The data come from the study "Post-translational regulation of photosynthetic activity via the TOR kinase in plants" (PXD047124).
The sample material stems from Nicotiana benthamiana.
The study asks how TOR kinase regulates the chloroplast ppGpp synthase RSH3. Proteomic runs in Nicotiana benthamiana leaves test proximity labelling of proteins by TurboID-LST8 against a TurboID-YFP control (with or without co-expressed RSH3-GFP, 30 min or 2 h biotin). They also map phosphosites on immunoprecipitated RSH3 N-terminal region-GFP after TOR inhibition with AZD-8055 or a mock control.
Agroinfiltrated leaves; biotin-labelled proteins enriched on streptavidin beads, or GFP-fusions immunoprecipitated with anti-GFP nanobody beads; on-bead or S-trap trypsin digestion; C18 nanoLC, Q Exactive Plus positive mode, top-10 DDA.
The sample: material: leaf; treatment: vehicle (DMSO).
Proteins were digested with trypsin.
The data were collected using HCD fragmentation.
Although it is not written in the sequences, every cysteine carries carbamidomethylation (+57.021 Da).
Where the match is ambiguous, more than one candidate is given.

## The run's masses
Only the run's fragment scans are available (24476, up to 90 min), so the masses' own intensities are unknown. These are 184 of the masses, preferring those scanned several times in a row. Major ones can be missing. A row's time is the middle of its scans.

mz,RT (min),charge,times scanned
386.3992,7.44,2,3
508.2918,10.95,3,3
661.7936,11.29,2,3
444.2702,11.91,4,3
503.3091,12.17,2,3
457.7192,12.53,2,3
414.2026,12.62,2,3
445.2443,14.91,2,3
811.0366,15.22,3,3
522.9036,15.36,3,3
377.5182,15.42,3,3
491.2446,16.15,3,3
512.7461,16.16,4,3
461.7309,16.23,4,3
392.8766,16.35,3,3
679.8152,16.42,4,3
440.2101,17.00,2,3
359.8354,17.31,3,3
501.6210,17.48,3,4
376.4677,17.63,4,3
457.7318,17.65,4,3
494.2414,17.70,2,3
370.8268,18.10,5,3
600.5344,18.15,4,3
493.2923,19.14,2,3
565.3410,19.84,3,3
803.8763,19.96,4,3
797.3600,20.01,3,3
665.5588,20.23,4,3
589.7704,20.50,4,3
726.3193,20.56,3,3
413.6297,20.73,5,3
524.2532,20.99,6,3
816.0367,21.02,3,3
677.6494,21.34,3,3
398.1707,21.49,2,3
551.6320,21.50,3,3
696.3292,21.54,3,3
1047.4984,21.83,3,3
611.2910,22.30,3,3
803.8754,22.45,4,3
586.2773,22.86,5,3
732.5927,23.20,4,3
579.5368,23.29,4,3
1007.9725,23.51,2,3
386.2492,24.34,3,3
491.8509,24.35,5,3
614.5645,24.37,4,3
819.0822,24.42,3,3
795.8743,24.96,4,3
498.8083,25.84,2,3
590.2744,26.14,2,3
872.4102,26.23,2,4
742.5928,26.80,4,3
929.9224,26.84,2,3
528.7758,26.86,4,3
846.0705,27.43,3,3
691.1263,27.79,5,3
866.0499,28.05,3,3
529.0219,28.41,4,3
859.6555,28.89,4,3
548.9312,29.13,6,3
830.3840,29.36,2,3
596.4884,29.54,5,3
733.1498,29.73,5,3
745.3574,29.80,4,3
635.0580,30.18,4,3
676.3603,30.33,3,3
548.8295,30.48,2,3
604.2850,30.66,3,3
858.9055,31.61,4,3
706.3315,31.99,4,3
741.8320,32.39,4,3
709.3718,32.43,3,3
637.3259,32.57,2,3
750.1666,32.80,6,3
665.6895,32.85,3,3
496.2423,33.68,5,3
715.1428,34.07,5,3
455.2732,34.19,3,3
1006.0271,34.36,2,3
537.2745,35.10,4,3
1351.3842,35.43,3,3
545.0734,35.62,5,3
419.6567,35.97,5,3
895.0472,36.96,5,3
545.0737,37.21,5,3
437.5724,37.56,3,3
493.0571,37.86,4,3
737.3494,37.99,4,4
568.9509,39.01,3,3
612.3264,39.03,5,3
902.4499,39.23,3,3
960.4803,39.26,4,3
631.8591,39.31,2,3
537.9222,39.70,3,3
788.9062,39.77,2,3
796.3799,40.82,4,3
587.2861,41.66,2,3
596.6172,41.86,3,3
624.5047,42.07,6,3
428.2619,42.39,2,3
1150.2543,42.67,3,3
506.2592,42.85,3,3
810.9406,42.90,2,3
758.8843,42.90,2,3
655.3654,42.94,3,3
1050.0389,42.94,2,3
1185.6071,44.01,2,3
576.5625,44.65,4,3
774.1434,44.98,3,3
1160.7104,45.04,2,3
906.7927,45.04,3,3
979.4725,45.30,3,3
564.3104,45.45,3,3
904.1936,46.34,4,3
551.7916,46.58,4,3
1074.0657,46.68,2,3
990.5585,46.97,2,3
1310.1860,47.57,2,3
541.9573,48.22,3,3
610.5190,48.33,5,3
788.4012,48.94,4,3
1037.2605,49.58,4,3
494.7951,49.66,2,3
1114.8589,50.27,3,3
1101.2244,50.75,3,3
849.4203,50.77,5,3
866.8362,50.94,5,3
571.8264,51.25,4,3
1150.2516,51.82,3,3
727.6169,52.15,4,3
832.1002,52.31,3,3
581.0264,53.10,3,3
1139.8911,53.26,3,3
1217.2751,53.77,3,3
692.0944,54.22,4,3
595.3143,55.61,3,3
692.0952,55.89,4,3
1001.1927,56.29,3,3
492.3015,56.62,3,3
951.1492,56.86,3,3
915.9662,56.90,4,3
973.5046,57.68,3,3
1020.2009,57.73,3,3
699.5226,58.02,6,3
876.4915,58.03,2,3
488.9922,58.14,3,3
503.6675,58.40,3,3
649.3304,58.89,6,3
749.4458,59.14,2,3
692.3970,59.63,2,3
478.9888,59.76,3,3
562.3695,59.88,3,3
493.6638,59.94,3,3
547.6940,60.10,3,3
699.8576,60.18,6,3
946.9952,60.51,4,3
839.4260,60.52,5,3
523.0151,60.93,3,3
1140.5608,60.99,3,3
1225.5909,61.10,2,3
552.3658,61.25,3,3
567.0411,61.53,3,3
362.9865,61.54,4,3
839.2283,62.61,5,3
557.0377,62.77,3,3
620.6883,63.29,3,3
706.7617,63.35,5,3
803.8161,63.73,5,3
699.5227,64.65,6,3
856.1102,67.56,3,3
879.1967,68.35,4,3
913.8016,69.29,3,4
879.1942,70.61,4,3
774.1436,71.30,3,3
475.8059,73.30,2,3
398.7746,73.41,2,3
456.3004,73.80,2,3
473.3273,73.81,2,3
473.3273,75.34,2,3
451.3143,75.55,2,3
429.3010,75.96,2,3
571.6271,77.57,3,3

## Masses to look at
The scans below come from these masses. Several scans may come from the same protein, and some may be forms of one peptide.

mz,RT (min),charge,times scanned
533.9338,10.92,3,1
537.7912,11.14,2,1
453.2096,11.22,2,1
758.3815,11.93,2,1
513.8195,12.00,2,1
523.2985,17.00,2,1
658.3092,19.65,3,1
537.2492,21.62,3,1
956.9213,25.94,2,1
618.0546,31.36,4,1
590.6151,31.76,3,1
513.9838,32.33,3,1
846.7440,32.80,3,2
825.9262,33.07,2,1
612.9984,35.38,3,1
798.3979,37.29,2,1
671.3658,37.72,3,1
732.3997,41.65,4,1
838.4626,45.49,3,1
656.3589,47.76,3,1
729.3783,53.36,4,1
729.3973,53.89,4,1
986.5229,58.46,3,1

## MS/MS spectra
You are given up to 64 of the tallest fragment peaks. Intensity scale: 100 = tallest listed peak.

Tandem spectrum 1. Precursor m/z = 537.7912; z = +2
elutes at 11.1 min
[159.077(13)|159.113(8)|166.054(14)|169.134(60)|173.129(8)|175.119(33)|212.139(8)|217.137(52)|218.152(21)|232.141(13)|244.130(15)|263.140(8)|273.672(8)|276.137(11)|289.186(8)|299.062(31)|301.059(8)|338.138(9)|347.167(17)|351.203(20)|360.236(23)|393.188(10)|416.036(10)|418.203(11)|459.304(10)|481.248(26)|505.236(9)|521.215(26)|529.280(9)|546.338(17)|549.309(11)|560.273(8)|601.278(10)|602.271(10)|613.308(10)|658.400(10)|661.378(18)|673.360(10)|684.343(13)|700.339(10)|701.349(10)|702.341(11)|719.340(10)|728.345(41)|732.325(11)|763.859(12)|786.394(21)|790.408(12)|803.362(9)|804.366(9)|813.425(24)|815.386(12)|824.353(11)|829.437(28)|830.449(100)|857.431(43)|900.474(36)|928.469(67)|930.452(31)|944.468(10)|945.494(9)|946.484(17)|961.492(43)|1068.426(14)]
Likeliest peptide: LMGDRVNAAK, 99%
Source protein: Probable nucleolar protein 5-2 (LOC104220418, A0A1U7VTB3, Nicotiana sylvestris)
Peak assignments:
218.152,y2
289.186,y3
658.400,y6
830.449,y8
961.492,y9
481.248,y9(2+)
786.394,b7
857.431,b8
928.469,b9
813.425,y8-NH3
944.468,y9-NH3
217.137,a2
829.437,a8
900.474,a9
529.280,prec-NH3(2+)

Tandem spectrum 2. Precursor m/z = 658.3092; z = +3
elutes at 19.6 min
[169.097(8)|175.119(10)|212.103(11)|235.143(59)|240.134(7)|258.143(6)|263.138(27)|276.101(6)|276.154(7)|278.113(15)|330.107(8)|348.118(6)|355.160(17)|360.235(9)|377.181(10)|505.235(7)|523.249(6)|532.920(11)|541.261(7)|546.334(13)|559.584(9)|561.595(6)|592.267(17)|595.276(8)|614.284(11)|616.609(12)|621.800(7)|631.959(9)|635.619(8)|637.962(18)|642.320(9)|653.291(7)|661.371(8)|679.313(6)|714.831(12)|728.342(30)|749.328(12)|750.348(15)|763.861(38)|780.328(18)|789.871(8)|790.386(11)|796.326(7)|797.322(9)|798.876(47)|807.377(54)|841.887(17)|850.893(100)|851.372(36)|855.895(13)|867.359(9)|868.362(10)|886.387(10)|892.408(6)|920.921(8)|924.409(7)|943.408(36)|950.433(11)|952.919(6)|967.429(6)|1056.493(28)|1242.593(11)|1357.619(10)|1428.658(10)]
Likeliest peptide: VYNPAADSVIGHTENEEK, 90%
Source protein: Probable nucleolar protein 5-2 (LOC104220418, A0A1U7VTB3, Nicotiana sylvestris)
Peak assignments:
276.154,y2
749.328,y6
886.387,y7
943.408,y8
1056.493,y9
1242.593,y11
621.800,y11(2+)
1357.619,y12
679.313,y12(2+)
1428.658,y13
714.831,y13(2+)
750.348,y14(2+)
798.876,y15(2+)
532.920,y15(3+)
855.895,y16(2+)
263.138,b2
377.181,b3
258.143,y2-H2O
789.871,y15-H2O(2+)
235.143,a2
240.134,int PAA
355.160,int PAAD
541.261,int PAADSV

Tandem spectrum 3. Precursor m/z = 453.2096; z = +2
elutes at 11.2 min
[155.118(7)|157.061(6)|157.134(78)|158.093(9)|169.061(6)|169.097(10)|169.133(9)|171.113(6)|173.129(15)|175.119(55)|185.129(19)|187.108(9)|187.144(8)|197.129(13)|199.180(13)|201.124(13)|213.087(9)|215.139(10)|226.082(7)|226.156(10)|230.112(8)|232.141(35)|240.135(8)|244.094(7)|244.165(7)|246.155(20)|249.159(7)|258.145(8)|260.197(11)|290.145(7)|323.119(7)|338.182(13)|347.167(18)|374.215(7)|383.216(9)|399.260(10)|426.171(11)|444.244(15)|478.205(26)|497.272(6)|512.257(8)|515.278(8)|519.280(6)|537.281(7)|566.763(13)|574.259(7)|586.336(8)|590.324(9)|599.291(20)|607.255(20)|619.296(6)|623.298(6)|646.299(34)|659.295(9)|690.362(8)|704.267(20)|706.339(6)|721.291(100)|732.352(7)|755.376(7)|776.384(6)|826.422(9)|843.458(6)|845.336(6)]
Likeliest peptide: AINEMDGR, 99%
Source protein: Zinc finger CCCH domain-containing protein 25 isoform X1 (LOC104230328, A0A1U7WN77, Nicotiana sylvestris)
Peak assignments:
175.119,y1
232.141,y2
347.167,y3
478.205,y4
607.255,y5
721.291,y6
185.129,b2
158.093,y1-NH3
704.267,y6-NH3
157.134,a2
226.082,int NE-H2O
244.094,int NE
Apparently also in the isolation window: KYIEAGVSEHAR, 3+, precursor 453.91. Ions: y2 246.155, y3 383.216, y4 512.257, y5 599.291, y7 755.376, y8 826.422

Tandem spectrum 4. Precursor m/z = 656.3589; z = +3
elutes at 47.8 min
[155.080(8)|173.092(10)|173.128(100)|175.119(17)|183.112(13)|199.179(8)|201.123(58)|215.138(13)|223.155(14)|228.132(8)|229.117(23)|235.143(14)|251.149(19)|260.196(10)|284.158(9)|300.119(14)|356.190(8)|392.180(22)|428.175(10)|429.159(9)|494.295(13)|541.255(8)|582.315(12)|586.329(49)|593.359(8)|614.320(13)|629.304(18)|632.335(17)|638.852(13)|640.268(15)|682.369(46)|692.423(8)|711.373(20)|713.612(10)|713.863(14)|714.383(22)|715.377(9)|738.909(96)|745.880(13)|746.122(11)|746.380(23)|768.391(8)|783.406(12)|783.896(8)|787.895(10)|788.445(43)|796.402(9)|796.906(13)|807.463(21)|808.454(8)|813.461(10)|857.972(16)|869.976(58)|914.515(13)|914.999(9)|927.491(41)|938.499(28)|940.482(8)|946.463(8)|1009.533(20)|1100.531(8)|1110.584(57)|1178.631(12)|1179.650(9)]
Likeliest peptide: LDYVLSLTVENFLERR, 99%
Source protein: 40S ribosomal protein S9-2 (LOC104227691, A0A1U7WE95, Nicotiana sylvestris)
Peak assignments:
175.119,y1
582.315,y9(2+)
638.852,y10(2+)
682.369,y11(2+)
738.909,y12(2+)
788.445,y13(2+)
869.976,y14(2+)
927.491,y15(2+)
229.117,b2
392.180,b3
946.463,y7-NH3
201.123,a2

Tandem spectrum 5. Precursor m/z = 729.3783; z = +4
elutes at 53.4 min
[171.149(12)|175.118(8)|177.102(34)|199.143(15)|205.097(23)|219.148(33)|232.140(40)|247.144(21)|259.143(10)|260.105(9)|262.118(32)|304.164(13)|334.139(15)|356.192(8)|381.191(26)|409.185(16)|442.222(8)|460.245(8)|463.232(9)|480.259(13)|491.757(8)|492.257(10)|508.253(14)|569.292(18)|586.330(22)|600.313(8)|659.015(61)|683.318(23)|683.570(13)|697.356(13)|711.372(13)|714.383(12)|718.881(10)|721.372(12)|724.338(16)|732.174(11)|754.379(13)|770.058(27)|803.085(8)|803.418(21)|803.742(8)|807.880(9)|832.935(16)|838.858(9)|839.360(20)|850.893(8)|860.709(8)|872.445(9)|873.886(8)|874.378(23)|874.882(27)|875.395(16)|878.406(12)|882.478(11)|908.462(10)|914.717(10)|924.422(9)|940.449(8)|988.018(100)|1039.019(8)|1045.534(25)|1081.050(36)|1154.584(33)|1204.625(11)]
Likeliest peptide: GFGFVVFADPNVLDRVLQDEHVIDGR, 99%
Source protein: Heterogeneous nuclear ribonucleoprotein 1-like (LOC104215605, A0A1U7VBL5, Nicotiana sylvestris)
Peak assignments:
175.118,y1
232.140,y2
460.245,y4
718.881,y12(2+)
832.935,y14(2+)
882.478,y15(2+)
659.015,y17(3+)
697.356,y18(3+)
1081.050,y19(2+)
1154.584,y20(2+)
770.058,y20(3+)
803.085,y21(3+)
205.097,b2
262.118,b3
409.185,b4
508.253,b5
940.449,b9
988.018,b18(2+)
1045.534,b19(2+)
177.102,a2
381.191,a4
480.259,a5
171.149,int VV-CO
199.143,int VV
219.148,int FV-CO
247.144,int FV
304.164,int GFV
334.139,int FAD
803.418,y21(3+) isotope

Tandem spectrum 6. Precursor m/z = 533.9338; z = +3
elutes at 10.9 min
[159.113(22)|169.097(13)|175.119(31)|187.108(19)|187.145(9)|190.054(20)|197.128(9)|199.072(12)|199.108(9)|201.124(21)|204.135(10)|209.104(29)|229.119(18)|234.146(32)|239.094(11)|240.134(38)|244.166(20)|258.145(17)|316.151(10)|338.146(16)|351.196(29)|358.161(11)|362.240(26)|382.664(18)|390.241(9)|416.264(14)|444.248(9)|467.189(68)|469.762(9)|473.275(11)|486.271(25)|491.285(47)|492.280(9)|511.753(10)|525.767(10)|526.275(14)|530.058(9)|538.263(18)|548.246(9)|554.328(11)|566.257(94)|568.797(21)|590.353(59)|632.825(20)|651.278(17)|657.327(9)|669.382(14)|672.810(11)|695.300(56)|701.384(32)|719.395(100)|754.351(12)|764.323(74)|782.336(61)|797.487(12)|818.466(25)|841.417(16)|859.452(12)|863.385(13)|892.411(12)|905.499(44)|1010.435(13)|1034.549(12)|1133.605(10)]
Likeliest peptide: HAEEVESVEVEKSK, 99%
Source protein: Probable nucleolar protein 5-2 (LOC104220418, A0A1U7VTB3, Nicotiana sylvestris)
Peak assignments:
234.146,y2
362.240,y3
491.285,y4
590.353,y5
719.395,y6
818.466,y7
905.499,y8
1034.549,y9
1133.605,y10
209.104,b2
338.146,b3
467.189,b4
566.257,b5
695.300,b6
782.336,b7
1010.435,b9
473.275,y4-H2O
701.384,y6-H2O
351.196,y6-H2O(2+)
444.248,y8-H2O(2+)
548.246,b5-H2O
764.323,b7-H2O
382.664,b7-H2O(2+)
863.385,b8-H2O
538.263,a5
159.113,int SV-CO
169.097,int SV-H2O
187.108,int SV
201.124,int EV-CO
229.119,int EV
240.134,int EK-H2O
258.145,int EK
316.151,int VES
358.161,int EEV

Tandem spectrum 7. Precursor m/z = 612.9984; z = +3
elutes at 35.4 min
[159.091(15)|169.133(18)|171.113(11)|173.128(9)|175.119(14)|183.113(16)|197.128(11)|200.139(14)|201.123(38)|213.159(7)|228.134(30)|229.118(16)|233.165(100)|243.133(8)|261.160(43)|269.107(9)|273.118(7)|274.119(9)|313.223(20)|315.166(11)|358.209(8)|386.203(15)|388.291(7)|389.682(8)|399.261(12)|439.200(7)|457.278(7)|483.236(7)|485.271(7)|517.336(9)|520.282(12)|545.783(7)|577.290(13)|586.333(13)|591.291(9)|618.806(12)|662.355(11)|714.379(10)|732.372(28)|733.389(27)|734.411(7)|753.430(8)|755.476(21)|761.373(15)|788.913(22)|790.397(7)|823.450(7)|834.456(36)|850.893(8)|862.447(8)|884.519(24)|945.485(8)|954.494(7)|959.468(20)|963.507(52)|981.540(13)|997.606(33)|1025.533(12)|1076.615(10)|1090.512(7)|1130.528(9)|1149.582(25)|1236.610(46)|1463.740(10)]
Likeliest peptide: LFIGGISWETSEEKLK, 99%
Source protein: Heterogeneous nuclear ribonucleoprotein 1-like (LOC104215605, A0A1U7VBL5, Nicotiana sylvestris)
Peak assignments:
388.291,y3
517.336,y4
834.456,y7
963.507,y8
1149.582,y9
1236.610,y10
618.806,y10(2+)
1463.740,y13
732.372,y13(2+)
788.913,y14(2+)
862.447,y15(2+)
261.160,b2
945.485,y8-H2O
233.165,a2
171.113,int IG
173.128,int IS-CO
183.113,int IS-H2O
201.123,int IS
228.134,int IGG
274.119,int SW
315.166,int GGIS
159.091,immonium W

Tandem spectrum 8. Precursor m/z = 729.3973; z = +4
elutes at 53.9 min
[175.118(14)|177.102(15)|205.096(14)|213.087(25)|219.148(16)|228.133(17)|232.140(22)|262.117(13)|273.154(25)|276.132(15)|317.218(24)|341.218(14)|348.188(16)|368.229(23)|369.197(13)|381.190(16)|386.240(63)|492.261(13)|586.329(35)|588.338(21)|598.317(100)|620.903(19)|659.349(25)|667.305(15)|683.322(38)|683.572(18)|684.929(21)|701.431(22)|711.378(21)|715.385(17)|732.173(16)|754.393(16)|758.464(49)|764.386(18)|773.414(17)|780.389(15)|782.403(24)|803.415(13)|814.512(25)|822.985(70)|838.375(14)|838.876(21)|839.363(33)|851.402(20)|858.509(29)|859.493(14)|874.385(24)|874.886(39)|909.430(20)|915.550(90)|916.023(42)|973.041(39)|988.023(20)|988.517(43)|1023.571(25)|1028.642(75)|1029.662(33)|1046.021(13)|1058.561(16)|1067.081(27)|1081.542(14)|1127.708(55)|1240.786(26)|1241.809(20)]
Likeliest peptide: SGKLPDPSSTDNAEFQLVLTIIRDGLK, 99%
Source protein: a variant or close relative of Adenosylhomocysteinase (SAHH, P68172, Nicotiana sylvestris)
Peak assignments:
317.218,y3
588.338,y5
701.431,y6
814.512,y7
915.550,y8
1028.642,y9
1127.708,y10
1240.786,y11
620.903,y11(2+)
684.929,y12(2+)
758.464,y13(2+)
822.985,y14(2+)
858.509,y15(2+)
973.041,y17(2+)
1023.571,y18(2+)
1067.081,y19(2+)
273.154,b3
386.240,b4
598.317,b6
348.188,b7(2+)
782.403,b8
1058.561,y19-NH3(2+)
368.229,b4-H2O
764.386,b8-H2O
213.087,int PD
276.132,int FQ
341.218,int QLV

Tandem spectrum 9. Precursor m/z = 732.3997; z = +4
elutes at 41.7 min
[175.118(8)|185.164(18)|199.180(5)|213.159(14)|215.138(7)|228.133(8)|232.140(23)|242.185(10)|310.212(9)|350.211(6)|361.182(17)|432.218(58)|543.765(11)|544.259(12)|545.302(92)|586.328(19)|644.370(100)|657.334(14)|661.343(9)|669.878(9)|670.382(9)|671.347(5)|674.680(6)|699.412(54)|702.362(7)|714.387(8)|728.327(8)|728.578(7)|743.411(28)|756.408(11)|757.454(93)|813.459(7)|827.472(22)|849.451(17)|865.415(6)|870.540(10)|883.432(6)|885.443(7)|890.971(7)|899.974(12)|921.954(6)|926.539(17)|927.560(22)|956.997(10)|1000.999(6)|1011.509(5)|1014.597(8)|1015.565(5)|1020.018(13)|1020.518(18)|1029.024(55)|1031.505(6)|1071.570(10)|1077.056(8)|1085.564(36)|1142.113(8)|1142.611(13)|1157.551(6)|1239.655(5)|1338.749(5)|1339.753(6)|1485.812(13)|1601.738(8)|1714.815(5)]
Likeliest peptide: ITIKPQTDRWVFPDTNSGIIVLAEGR, 99%
Source protein: Adenosylhomocysteinase (SAHH, P68172, Nicotiana sylvestris)
Peak assignments:
175.118,y1
232.140,y2
361.182,y3
432.218,y4
545.302,y5
644.370,y6
757.454,y7
870.540,y8
927.560,y9
1014.597,y10
215.138,b2
1338.749,b11
669.878,b11(2+)
1485.812,b12
743.411,b12(2+)
849.451,b14(2+)
899.974,b15(2+)
956.997,b16(2+)
1029.024,b18(2+)
1085.564,b19(2+)
1142.113,b20(2+)
310.212,b3-H2O
890.971,b15-H2O(2+)
1020.018,b18-H2O(2+)
1020.518,b18-NH3(2+)
1077.056,b19-NH3(2+)
185.164,int IV-CO
213.159,int IV
242.185,int IK
670.382,b11(2+) isotope
1142.611,b20(2+) isotope
1339.753,b11 isotope

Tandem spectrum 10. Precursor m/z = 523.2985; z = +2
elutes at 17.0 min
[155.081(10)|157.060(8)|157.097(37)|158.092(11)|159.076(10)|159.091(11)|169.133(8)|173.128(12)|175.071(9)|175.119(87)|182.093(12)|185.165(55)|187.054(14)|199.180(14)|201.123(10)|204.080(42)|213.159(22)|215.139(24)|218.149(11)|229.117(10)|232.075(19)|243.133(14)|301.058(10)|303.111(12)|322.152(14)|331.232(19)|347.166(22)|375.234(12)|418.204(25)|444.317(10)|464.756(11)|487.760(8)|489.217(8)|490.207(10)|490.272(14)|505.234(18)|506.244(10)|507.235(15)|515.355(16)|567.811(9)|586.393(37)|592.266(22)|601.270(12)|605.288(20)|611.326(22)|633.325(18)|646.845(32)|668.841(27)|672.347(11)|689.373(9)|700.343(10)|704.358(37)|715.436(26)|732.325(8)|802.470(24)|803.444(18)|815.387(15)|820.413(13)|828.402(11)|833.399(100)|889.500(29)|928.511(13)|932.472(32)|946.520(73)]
Likeliest peptide: VGSSEAALLAK, 99%
Source protein: 60S acidic ribosomal protein P0 (LOC104238905, A0A1U7XYU9, Nicotiana sylvestris)
Peak assignments:
218.149,y2
331.232,y3
444.317,y4
515.355,y5
586.393,y6
715.436,y7
802.470,y8
889.500,y9
946.520,y10
157.097,b2
201.123,y2-NH3
928.511,y10-H2O
464.756,y10-H2O(2+)

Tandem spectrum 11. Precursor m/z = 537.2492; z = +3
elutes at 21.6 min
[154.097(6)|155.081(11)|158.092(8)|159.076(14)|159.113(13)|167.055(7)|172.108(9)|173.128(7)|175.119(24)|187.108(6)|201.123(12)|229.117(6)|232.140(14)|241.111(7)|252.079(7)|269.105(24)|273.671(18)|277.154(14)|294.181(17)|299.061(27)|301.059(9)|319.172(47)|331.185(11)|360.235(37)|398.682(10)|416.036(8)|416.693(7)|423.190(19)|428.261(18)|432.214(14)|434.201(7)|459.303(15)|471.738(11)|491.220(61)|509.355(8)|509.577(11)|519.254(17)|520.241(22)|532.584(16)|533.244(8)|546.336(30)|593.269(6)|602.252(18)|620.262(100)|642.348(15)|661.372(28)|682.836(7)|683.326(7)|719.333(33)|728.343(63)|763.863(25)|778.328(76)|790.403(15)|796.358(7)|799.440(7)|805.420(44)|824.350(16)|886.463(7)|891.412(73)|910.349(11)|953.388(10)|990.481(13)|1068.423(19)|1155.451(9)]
Likeliest peptide: GGMNRFDLVEGDGSR, 99%
Source protein: RNA helicase (LOC104217693, A0A1U7VMW2, Nicotiana sylvestris)
Peak assignments:
175.119,y1
319.172,y3
434.201,y4
491.220,y5
620.262,y6
719.333,y7
682.836,y12(2+)
778.328,b7
891.412,b8
990.481,b9
158.092,y1-NH3
602.252,y6-H2O
533.244,int NRFD

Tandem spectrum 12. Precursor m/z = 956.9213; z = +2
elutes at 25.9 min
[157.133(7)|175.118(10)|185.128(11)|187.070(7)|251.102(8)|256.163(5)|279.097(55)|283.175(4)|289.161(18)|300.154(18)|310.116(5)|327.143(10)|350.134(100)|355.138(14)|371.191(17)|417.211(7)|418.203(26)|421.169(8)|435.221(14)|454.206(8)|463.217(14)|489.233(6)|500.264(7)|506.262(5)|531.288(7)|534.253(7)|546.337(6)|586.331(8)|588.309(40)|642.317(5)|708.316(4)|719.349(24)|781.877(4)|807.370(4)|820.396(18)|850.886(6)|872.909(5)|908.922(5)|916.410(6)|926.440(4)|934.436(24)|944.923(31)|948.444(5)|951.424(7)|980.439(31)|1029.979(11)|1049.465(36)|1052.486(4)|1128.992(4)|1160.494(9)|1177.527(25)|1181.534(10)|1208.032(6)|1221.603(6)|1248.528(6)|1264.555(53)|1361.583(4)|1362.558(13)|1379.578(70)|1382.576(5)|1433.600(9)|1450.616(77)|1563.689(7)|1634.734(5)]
Likeliest peptide: YDALADSQDNTMGLENR, 99%
Source protein: Probable nucleolar protein 5-2 (LOC104220418, A0A1U7VTB3, Nicotiana sylvestris)
Peak assignments:
175.118,y1
289.161,y2
418.203,y3
531.288,y4
588.309,y5
719.349,y6
820.396,y7
934.436,y8
1049.465,y9
1177.527,y10
1264.555,y11
1379.578,y12
1450.616,y13
1563.689,y14
1634.734,y15
279.097,b2
350.134,b3
463.217,b4
534.253,b5
1160.494,y10-NH3
1362.558,y12-NH3
1433.600,y13-NH3
251.102,a2
435.221,a4
506.262,a5
157.133,int AL-CO
185.128,int AL
187.070,int DA
256.163,int ALA
300.154,int DAL
371.191,int DALA

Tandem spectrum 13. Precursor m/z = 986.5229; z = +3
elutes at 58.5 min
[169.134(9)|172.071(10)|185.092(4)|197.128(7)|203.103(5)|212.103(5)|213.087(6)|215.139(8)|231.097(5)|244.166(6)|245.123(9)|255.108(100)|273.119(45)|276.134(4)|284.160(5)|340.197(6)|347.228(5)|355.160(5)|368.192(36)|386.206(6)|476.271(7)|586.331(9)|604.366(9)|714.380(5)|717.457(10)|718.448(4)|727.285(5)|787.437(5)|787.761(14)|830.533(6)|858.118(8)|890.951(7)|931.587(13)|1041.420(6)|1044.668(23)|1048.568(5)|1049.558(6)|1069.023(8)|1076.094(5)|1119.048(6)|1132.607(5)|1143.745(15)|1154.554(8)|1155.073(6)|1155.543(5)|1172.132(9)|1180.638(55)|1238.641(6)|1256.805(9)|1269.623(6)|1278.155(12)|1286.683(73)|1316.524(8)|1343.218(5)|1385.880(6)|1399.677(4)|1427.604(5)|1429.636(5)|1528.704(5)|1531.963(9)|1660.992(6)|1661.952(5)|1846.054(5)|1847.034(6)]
Likeliest peptide: NGTIPDPNSTDNAEFQLVLTIIKESLK, 99%
Source protein: Adenosylhomocysteinase (SAHH, P68172, Nicotiana sylvestris)
Peak assignments:
347.228,y3
476.271,y4
604.366,y5
717.457,y6
830.533,y7
931.587,y8
1044.668,y9
1143.745,y10
1256.805,y11
1531.963,y13
1660.992,y14
1846.054,y16
1180.638,y21(2+)
1286.683,y23(2+)
1343.218,y24(2+)
172.071,b2
273.119,b3
386.206,b4
1172.132,y21-NH3(2+)
1278.155,y23-NH3(2+)
255.108,b3-H2O
368.192,b4-H2O
245.123,a3
185.092,int PD-CO
197.128,int TI-H2O
212.103,int PN
213.087,int PD
215.139,int TI
276.134,int FQ

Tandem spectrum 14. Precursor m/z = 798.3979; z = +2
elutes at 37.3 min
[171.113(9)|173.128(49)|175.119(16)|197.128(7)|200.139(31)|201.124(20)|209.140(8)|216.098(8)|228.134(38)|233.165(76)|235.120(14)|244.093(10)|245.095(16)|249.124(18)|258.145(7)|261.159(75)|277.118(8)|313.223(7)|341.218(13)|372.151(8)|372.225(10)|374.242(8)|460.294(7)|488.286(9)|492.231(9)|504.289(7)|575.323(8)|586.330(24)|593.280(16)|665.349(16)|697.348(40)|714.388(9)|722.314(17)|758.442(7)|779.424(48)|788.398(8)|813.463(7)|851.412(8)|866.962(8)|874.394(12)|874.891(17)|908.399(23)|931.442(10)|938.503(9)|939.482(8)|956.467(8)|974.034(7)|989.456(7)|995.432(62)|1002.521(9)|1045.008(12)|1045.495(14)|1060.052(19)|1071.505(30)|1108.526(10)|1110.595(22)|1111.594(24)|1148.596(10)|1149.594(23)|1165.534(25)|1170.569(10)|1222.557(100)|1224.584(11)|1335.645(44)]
Relative to scan 7, the neutral mass is about 241.19 Da lighter. Recurring here: scan 7's b2. Shifted by that mass: that scan's y8 to 722.314 (y6 here), y9 to 908.399 (y7 here), y10 to 995.432 (y8 here), y13 to 1222.557 (y11 here).
Likeliest peptide: LFIGGISWETSEEK, 99%
Source protein: Heterogeneous nuclear ribonucleoprotein 1-like (LOC104215605, A0A1U7VBL5, Nicotiana sylvestris)
Peak assignments:
492.231,y4
593.280,y5
722.314,y6
908.399,y7
995.432,y8
1108.526,y9
1165.534,y10
1222.557,y11
1335.645,y12
261.159,b2
374.242,b3
488.286,b5
258.145,y2-H2O
233.165,a2
460.294,a5
228.134,int IGG
341.218,int IGGI

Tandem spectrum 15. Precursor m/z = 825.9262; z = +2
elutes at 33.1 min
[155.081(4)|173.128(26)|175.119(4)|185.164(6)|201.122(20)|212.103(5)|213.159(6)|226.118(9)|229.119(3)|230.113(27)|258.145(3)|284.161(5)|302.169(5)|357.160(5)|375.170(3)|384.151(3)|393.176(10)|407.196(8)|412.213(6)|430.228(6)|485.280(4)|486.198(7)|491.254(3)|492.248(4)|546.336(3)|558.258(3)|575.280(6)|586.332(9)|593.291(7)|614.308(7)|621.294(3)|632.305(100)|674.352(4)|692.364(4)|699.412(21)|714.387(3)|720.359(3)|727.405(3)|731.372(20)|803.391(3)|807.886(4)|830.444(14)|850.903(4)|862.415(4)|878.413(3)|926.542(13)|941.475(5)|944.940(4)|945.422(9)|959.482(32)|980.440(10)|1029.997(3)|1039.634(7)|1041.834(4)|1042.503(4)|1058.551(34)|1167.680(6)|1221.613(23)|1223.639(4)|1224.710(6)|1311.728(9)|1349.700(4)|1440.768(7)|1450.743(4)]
Likeliest peptide: SITQYVEVVPQMEK, 99%
Source protein: RNA helicase (LOC104217693, A0A1U7VMW2, Nicotiana sylvestris)
Peak assignments:
407.196,y3
632.305,y5
731.372,y6
830.444,y7
959.482,y8
1058.551,y9
1221.613,y10
201.122,b2
302.169,b3
430.228,b4
593.291,b5
692.364,b6
258.145,y2-H2O
941.475,y8-H2O
284.161,b3-H2O
412.213,b4-H2O
575.280,b5-H2O
674.352,b6-H2O
803.391,b7-H2O
173.128,a2
212.103,int TQ-H2O
226.118,int PQ
229.119,int VE
230.113,int TQ
357.160,int PQM
393.176,int TQY
486.198,int PQME

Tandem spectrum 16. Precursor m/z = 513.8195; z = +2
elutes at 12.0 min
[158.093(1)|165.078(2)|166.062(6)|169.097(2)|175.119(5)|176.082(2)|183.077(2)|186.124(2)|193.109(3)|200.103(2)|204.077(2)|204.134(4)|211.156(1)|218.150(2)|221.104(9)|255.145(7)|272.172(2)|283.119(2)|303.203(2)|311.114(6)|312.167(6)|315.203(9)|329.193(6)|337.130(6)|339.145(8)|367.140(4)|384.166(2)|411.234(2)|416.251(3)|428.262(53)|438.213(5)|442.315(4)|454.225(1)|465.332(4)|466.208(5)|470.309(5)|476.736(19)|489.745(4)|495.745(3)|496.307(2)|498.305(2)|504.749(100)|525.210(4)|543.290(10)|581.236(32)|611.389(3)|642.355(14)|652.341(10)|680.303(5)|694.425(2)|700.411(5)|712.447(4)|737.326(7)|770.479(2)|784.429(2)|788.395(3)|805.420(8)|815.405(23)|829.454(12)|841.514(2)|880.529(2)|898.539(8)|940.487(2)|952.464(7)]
Likeliest peptide: KGAGALITPAK, 90%
Source protein: Probable nucleolar protein 5-2 (LOC104220418, A0A1U7VTB3, Nicotiana sylvestris)
Peak assignments:
218.150,y2
315.203,y3
416.251,y4
770.479,y8
841.514,y9
898.539,y10
186.124,b2
498.305,b6
611.389,b7
880.529,b10
169.097,b2-NH3
694.425,b8-H2O
470.309,a6

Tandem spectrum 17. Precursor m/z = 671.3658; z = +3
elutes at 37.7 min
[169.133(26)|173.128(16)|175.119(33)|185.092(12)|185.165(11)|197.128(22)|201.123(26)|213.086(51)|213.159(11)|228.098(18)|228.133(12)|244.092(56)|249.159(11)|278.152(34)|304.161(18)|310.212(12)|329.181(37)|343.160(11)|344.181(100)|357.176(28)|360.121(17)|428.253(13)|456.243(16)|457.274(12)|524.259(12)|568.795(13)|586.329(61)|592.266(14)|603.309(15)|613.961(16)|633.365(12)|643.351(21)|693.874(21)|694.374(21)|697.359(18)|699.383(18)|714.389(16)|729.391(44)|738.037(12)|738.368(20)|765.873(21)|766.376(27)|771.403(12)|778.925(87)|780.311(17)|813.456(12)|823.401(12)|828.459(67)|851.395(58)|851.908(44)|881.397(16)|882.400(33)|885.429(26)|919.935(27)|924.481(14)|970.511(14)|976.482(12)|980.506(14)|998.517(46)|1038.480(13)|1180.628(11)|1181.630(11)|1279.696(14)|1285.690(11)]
Likeliest peptide: GADIVVATPGRLNDILEMK, 90%
Source protein: RNA helicase (LOC104217693, A0A1U7VMW2, Nicotiana sylvestris)
Peak assignments:
278.152,y2
633.365,y5
1285.690,y11
643.351,y11(2+)
693.874,y12(2+)
729.391,y13(2+)
778.925,y14(2+)
828.459,y15(2+)
244.092,b3
357.176,b4
456.243,b5
924.481,b18-H2O(2+)
329.181,a4
428.253,a5
343.160,int LND
694.374,y12(2+) isotope

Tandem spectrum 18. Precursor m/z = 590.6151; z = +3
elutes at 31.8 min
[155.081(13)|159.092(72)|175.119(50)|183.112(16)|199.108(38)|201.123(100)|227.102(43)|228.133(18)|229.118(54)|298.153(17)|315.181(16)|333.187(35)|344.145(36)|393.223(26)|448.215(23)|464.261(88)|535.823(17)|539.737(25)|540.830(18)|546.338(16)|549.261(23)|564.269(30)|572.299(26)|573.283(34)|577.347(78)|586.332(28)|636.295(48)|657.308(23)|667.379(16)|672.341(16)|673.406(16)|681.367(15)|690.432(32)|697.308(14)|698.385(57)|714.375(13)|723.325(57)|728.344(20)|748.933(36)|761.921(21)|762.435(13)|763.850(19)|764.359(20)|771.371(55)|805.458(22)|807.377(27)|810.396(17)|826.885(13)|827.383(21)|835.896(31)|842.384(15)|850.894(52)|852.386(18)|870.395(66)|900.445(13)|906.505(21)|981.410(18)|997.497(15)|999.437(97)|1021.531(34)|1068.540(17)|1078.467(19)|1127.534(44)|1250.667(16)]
Likeliest peptide: VEDLWKEFSSTDSAR, 99%
Source protein: Probable nucleolar protein 5-2 (LOC104220418, A0A1U7VTB3, Nicotiana sylvestris)
Peak assignments:
175.119,y1
333.187,y3
448.215,y4
549.261,y5
636.295,y6
723.325,y7
870.395,y8
999.437,y9
1127.534,y10
564.269,y10(2+)
657.308,y11(2+)
771.371,y13(2+)
229.118,b2
344.145,b3
900.445,b7
315.181,y3-H2O
852.386,y8-H2O
826.885,y14-H2O(2+)
201.123,a2
159.092,immonium W
827.383,y14-H2O(2+) isotope

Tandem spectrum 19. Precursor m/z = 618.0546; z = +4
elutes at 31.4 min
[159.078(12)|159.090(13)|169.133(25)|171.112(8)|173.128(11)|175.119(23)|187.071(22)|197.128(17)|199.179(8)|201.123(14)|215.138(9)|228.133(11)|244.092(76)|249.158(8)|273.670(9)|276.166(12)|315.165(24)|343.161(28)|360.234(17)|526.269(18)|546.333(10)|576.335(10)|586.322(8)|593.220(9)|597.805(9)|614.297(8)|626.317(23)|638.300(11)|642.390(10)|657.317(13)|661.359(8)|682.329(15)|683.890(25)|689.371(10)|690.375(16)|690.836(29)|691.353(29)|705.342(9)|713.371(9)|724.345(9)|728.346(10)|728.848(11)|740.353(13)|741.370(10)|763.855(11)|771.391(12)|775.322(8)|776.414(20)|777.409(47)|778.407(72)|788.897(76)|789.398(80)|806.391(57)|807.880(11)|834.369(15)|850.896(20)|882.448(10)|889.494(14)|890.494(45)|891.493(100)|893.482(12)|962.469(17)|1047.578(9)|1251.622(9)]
Likeliest peptide: DQADYISVPVEGPYKPAHYRY with an M+1 precursor, 90%
Source protein: Adenosylhomocysteinase (SAHH, P68172, Nicotiana sylvestris)
Peak assignments:
638.300,y4
806.391,y6
597.805,y9(2+)
1251.622,y10
626.317,y10(2+)
690.836,y11(2+)
788.897,y13(2+)
526.269,y13(3+)
244.092,b2
593.220,b5
682.329,y11-NH3(2+)
775.322,b7-H2O
789.398,y13(2+) isotope

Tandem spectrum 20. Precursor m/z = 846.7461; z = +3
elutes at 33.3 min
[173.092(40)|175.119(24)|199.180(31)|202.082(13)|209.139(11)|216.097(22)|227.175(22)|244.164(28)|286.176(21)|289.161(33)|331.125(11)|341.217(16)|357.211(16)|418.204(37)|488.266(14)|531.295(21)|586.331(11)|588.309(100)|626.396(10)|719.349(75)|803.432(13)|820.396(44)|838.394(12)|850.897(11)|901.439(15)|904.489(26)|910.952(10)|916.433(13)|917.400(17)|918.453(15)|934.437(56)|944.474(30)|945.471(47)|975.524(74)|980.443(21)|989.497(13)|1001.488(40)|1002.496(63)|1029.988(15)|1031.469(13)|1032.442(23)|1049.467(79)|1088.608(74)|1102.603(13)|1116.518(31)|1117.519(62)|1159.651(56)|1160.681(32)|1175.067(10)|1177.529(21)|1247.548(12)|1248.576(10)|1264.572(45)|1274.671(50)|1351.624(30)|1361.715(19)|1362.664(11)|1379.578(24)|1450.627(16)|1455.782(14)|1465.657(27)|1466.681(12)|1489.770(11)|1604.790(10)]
Compared with scan 12, the neutral mass is about 625.39 Da heavier. Recurring here: that scan's y5, y6, y7, y8, y9, y10, y12 and y13. Shifted by that mass: scan 12's b2 to 904.489 (b8 here), b3 to 975.524 (b9 here), b4 to 1088.608 (b10 here), b5 to 1159.651 (b11 here).
Likeliest peptide: TALAIRYDALADSQDNTMGLENR, 99%
Source protein: Probable nucleolar protein 5-2 (LOC104220418, A0A1U7VTB3, Nicotiana sylvestris)
Peak assignments:
175.119,y1
289.161,y2
418.204,y3
588.309,y5
719.349,y6
820.396,y7
934.437,y8
1049.467,y9
1177.529,y10
1379.578,y12
1450.627,y13
173.092,b2
286.176,b3
357.211,b4
626.396,b6
904.489,b8
975.524,b9
488.266,b9(2+)
1088.608,b10
1159.651,b11
1274.671,b12
1361.715,b13
1489.770,b14
1604.790,b15
916.433,y8-H2O
1032.442,y9-NH3
1175.067,y21-NH3(2+)
901.439,b17-H2O(2+)
216.097,int SQ
331.125,int DSQ

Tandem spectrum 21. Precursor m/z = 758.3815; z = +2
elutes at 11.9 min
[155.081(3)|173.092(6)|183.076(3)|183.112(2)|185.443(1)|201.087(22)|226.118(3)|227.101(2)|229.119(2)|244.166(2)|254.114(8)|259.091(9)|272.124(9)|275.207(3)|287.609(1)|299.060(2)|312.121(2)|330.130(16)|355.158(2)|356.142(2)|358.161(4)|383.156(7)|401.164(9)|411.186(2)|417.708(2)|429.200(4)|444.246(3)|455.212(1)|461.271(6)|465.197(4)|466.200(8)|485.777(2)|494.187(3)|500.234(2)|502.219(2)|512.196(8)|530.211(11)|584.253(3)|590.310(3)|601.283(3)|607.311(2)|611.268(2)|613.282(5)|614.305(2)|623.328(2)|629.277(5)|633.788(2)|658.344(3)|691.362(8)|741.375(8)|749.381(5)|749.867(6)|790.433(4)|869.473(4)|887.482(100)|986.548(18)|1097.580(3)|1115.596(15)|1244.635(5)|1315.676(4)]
Likeliest peptide: EAAEEVPVTEGEKK, 99%
Source protein: a variant or close relative of Probable nucleolar protein 5-2 (LOC104220418, A0A1U7VTB3, Nicotiana sylvestris)
Peak assignments:
275.207,y2
461.271,y4
590.310,y5
691.362,y6
790.433,y7
887.482,y8
444.246,y8(2+)
986.548,y9
1115.596,y10
1244.635,y11
1315.676,y12
658.344,y12(2+)
201.087,b2
272.124,b3
401.164,b4
530.211,b5
629.277,b6
869.473,y8-H2O
1097.580,y10-H2O
614.305,y11-NH3(2+)
183.076,b2-H2O
254.114,b3-H2O
383.156,b4-H2O
512.196,b5-H2O
611.268,b6-H2O
173.092,a2
601.283,a6
749.381,prec-H2O(2+)
749.867,prec-NH3(2+)
229.119,int EV
259.091,int EE
312.121,int AEE-H2O
330.130,int AEE
358.161,int EEV
429.200,int AEEV
455.212,int EEVP
613.282,int PVTEGE

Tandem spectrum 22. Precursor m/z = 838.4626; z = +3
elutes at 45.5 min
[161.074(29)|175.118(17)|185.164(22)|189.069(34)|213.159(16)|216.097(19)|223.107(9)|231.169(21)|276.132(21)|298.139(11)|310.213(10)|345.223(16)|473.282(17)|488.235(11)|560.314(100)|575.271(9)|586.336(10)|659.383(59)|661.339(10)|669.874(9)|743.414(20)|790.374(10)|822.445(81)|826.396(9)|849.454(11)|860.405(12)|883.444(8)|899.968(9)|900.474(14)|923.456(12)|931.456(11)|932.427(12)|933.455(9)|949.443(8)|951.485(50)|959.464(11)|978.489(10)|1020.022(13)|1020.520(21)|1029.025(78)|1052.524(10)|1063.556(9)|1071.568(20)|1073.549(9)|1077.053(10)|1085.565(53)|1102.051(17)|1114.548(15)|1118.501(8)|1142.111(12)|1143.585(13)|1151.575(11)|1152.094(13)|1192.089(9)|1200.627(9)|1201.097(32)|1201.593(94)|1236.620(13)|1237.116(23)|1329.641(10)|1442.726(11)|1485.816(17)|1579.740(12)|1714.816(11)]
Relative to scan 9, the neutral mass is about 413.20 Da lighter. Recurring here: scan 9's b11(2+), b12, b12(2+), b14(2+), b15(2+), b18(2+), b19(2+) and b20(2+). Shifted by that mass: that scan's y6 to 231.169 (y2 here).
Likeliest peptide: ITIKPQTDRWVFPDTNSGIIVL, 90%
Source protein: Adenosylhomocysteinase (SAHH, P68172, Nicotiana sylvestris)
Peak assignments:
231.169,y2
1200.627,y21(2+)
669.874,b11(2+)
1485.816,b12
743.414,b12(2+)
849.454,b14(2+)
899.968,b15(2+)
1029.025,b18(2+)
1085.565,b19(2+)
1142.111,b20(2+)
213.159,y2-H2O
310.213,b3-H2O
1020.022,b18-H2O(2+)
1020.520,b18-NH3(2+)
1077.053,b19-NH3(2+)
900.474,b15(2+) isotope

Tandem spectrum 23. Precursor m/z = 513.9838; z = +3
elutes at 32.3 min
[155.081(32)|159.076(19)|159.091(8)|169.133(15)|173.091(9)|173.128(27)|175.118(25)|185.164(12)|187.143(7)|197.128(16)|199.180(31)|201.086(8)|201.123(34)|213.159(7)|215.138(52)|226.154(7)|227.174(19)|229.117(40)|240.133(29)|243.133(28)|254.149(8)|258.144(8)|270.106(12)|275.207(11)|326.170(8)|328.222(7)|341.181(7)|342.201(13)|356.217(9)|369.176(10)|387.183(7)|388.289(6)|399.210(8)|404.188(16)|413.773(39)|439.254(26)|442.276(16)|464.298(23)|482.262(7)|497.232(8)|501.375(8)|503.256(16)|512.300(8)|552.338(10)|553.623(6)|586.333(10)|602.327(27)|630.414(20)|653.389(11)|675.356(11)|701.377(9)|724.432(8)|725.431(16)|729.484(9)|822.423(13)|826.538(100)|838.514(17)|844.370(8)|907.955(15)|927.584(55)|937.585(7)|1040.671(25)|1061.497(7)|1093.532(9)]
Likeliest peptide: GTVEIITPVELIKK, 99%
Source protein: 60S acidic ribosomal protein P0 (LOC104238905, A0A1U7XYU9, Nicotiana sylvestris)
Peak assignments:
275.207,y2
388.289,y3
501.375,y4
630.414,y5
729.484,y6
826.538,y7
413.773,y7(2+)
927.584,y8
464.298,y8(2+)
1040.671,y9
159.076,b2
258.144,b3
387.183,b4
240.133,b3-H2O
369.176,b4-H2O
482.262,b5-H2O
326.170,int PVE
328.222,int IIT
342.201,int VEI
356.217,int EII
439.254,int PVEL
552.338,int PVELI

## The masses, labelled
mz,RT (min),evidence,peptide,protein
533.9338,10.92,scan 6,HAEEVESVEVEKSK,Probable nucleolar protein 5-2 (A0A1U7VTB3)
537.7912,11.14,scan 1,LMGDRVNAAK,Probable nucleolar protein 5-2 (A0A1U7VTB3)
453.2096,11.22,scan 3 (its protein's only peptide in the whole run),AINEMDGR,Zinc finger CCCH domain-containing protein 25 isoform X1 (A0A1U7WN77) (rests on one peptide)
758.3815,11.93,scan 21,EAAEEVPVTEGEKK,a variant or close relative of Probable nucleolar protein 5-2 (A0A1U7VTB3)
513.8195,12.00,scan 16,KGAGALITPAK,Probable nucleolar protein 5-2 (A0A1U7VTB3)
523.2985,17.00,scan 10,VGSSEAALLAK,60S acidic ribosomal protein P0 (A0A1U7XYU9)
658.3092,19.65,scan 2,VYNPAADSVIGHTENEEK,Probable nucleolar protein 5-2 (A0A1U7VTB3)
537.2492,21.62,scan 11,GGMNRFDLVEGDGSR,RNA helicase (A0A1U7VMW2)
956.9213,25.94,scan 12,YDALADSQDNTMGLENR,Probable nucleolar protein 5-2 (A0A1U7VTB3)
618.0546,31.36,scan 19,DQADYISVPVEGPYKPAHYRY with an M+1 precursor,SAHH
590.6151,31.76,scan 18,VEDLWKEFSSTDSAR,Probable nucleolar protein 5-2 (A0A1U7VTB3)
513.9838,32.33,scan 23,GTVEIITPVELIKK,60S acidic ribosomal protein P0 (A0A1U7XYU9)
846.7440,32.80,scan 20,TALAIRYDALADSQDNTMGLENR,Probable nucleolar protein 5-2 (A0A1U7VTB3)
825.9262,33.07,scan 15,SITQYVEVVPQMEK,RNA helicase (A0A1U7VMW2)
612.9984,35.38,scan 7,LFIGGISWETSEEKLK,Heterogeneous nuclear ribonucleoprotein 1-like (A0A1U7VBL5)
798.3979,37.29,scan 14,LFIGGISWETSEEK,Heterogeneous nuclear ribonucleoprotein 1-like (A0A1U7VBL5)
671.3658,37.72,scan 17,GADIVVATPGRLNDILEMK,RNA helicase (A0A1U7VMW2)
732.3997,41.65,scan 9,ITIKPQTDRWVFPDTNSGIIVLAEGR,SAHH
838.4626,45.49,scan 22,ITIKPQTDRWVFPDTNSGIIVL,SAHH
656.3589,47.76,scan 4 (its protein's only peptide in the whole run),LDYVLSLTVENFLERR,40S ribosomal protein S9-2 (A0A1U7WE95) (rests on one peptide)
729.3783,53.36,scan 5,GFGFVVFADPNVLDRVLQDEHVIDGR,Heterogeneous nuclear ribonucleoprotein 1-like (A0A1U7VBL5)
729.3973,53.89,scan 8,SGKLPDPSSTDNAEFQLVLTIIRDGLK,a variant or close relative of SAHH
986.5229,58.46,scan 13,NGTIPDPNSTDNAEFQLVLTIIKESLK,SAHH

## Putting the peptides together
- Scans 1, 2, 6, 12, 16, 18, 20 and 21: 8 peptides of Probable nucleolar protein 5-2 (LOC104220418, A0A1U7VTB3, Nicotiana sylvestris) or of its close relatives.
- Scans 5, 7 and 14: 3 peptides of Heterogeneous nuclear ribonucleoprotein 1-like (LOC104215605, A0A1U7VBL5, Nicotiana sylvestris). These scans cover residues 8-23 and 48-73 of its 473 residues.
- Scans 8, 9, 13, 19 and 22: 5 peptides of Adenosylhomocysteinase (SAHH, P68172, Nicotiana sylvestris) or of its close relatives.
- Scans 10 and 23: 2 peptides of 60S acidic ribosomal protein P0 (LOC104238905, A0A1U7XYU9, Nicotiana sylvestris). These scans cover residues 153-166 and 170-180 of its 321 residues.
- Scans 11, 15 and 17: 3 peptides of RNA helicase (LOC104217693, A0A1U7VMW2, Nicotiana sylvestris). These scans cover residues 609-627, 705-718 and 874-888 of its 1114 residues.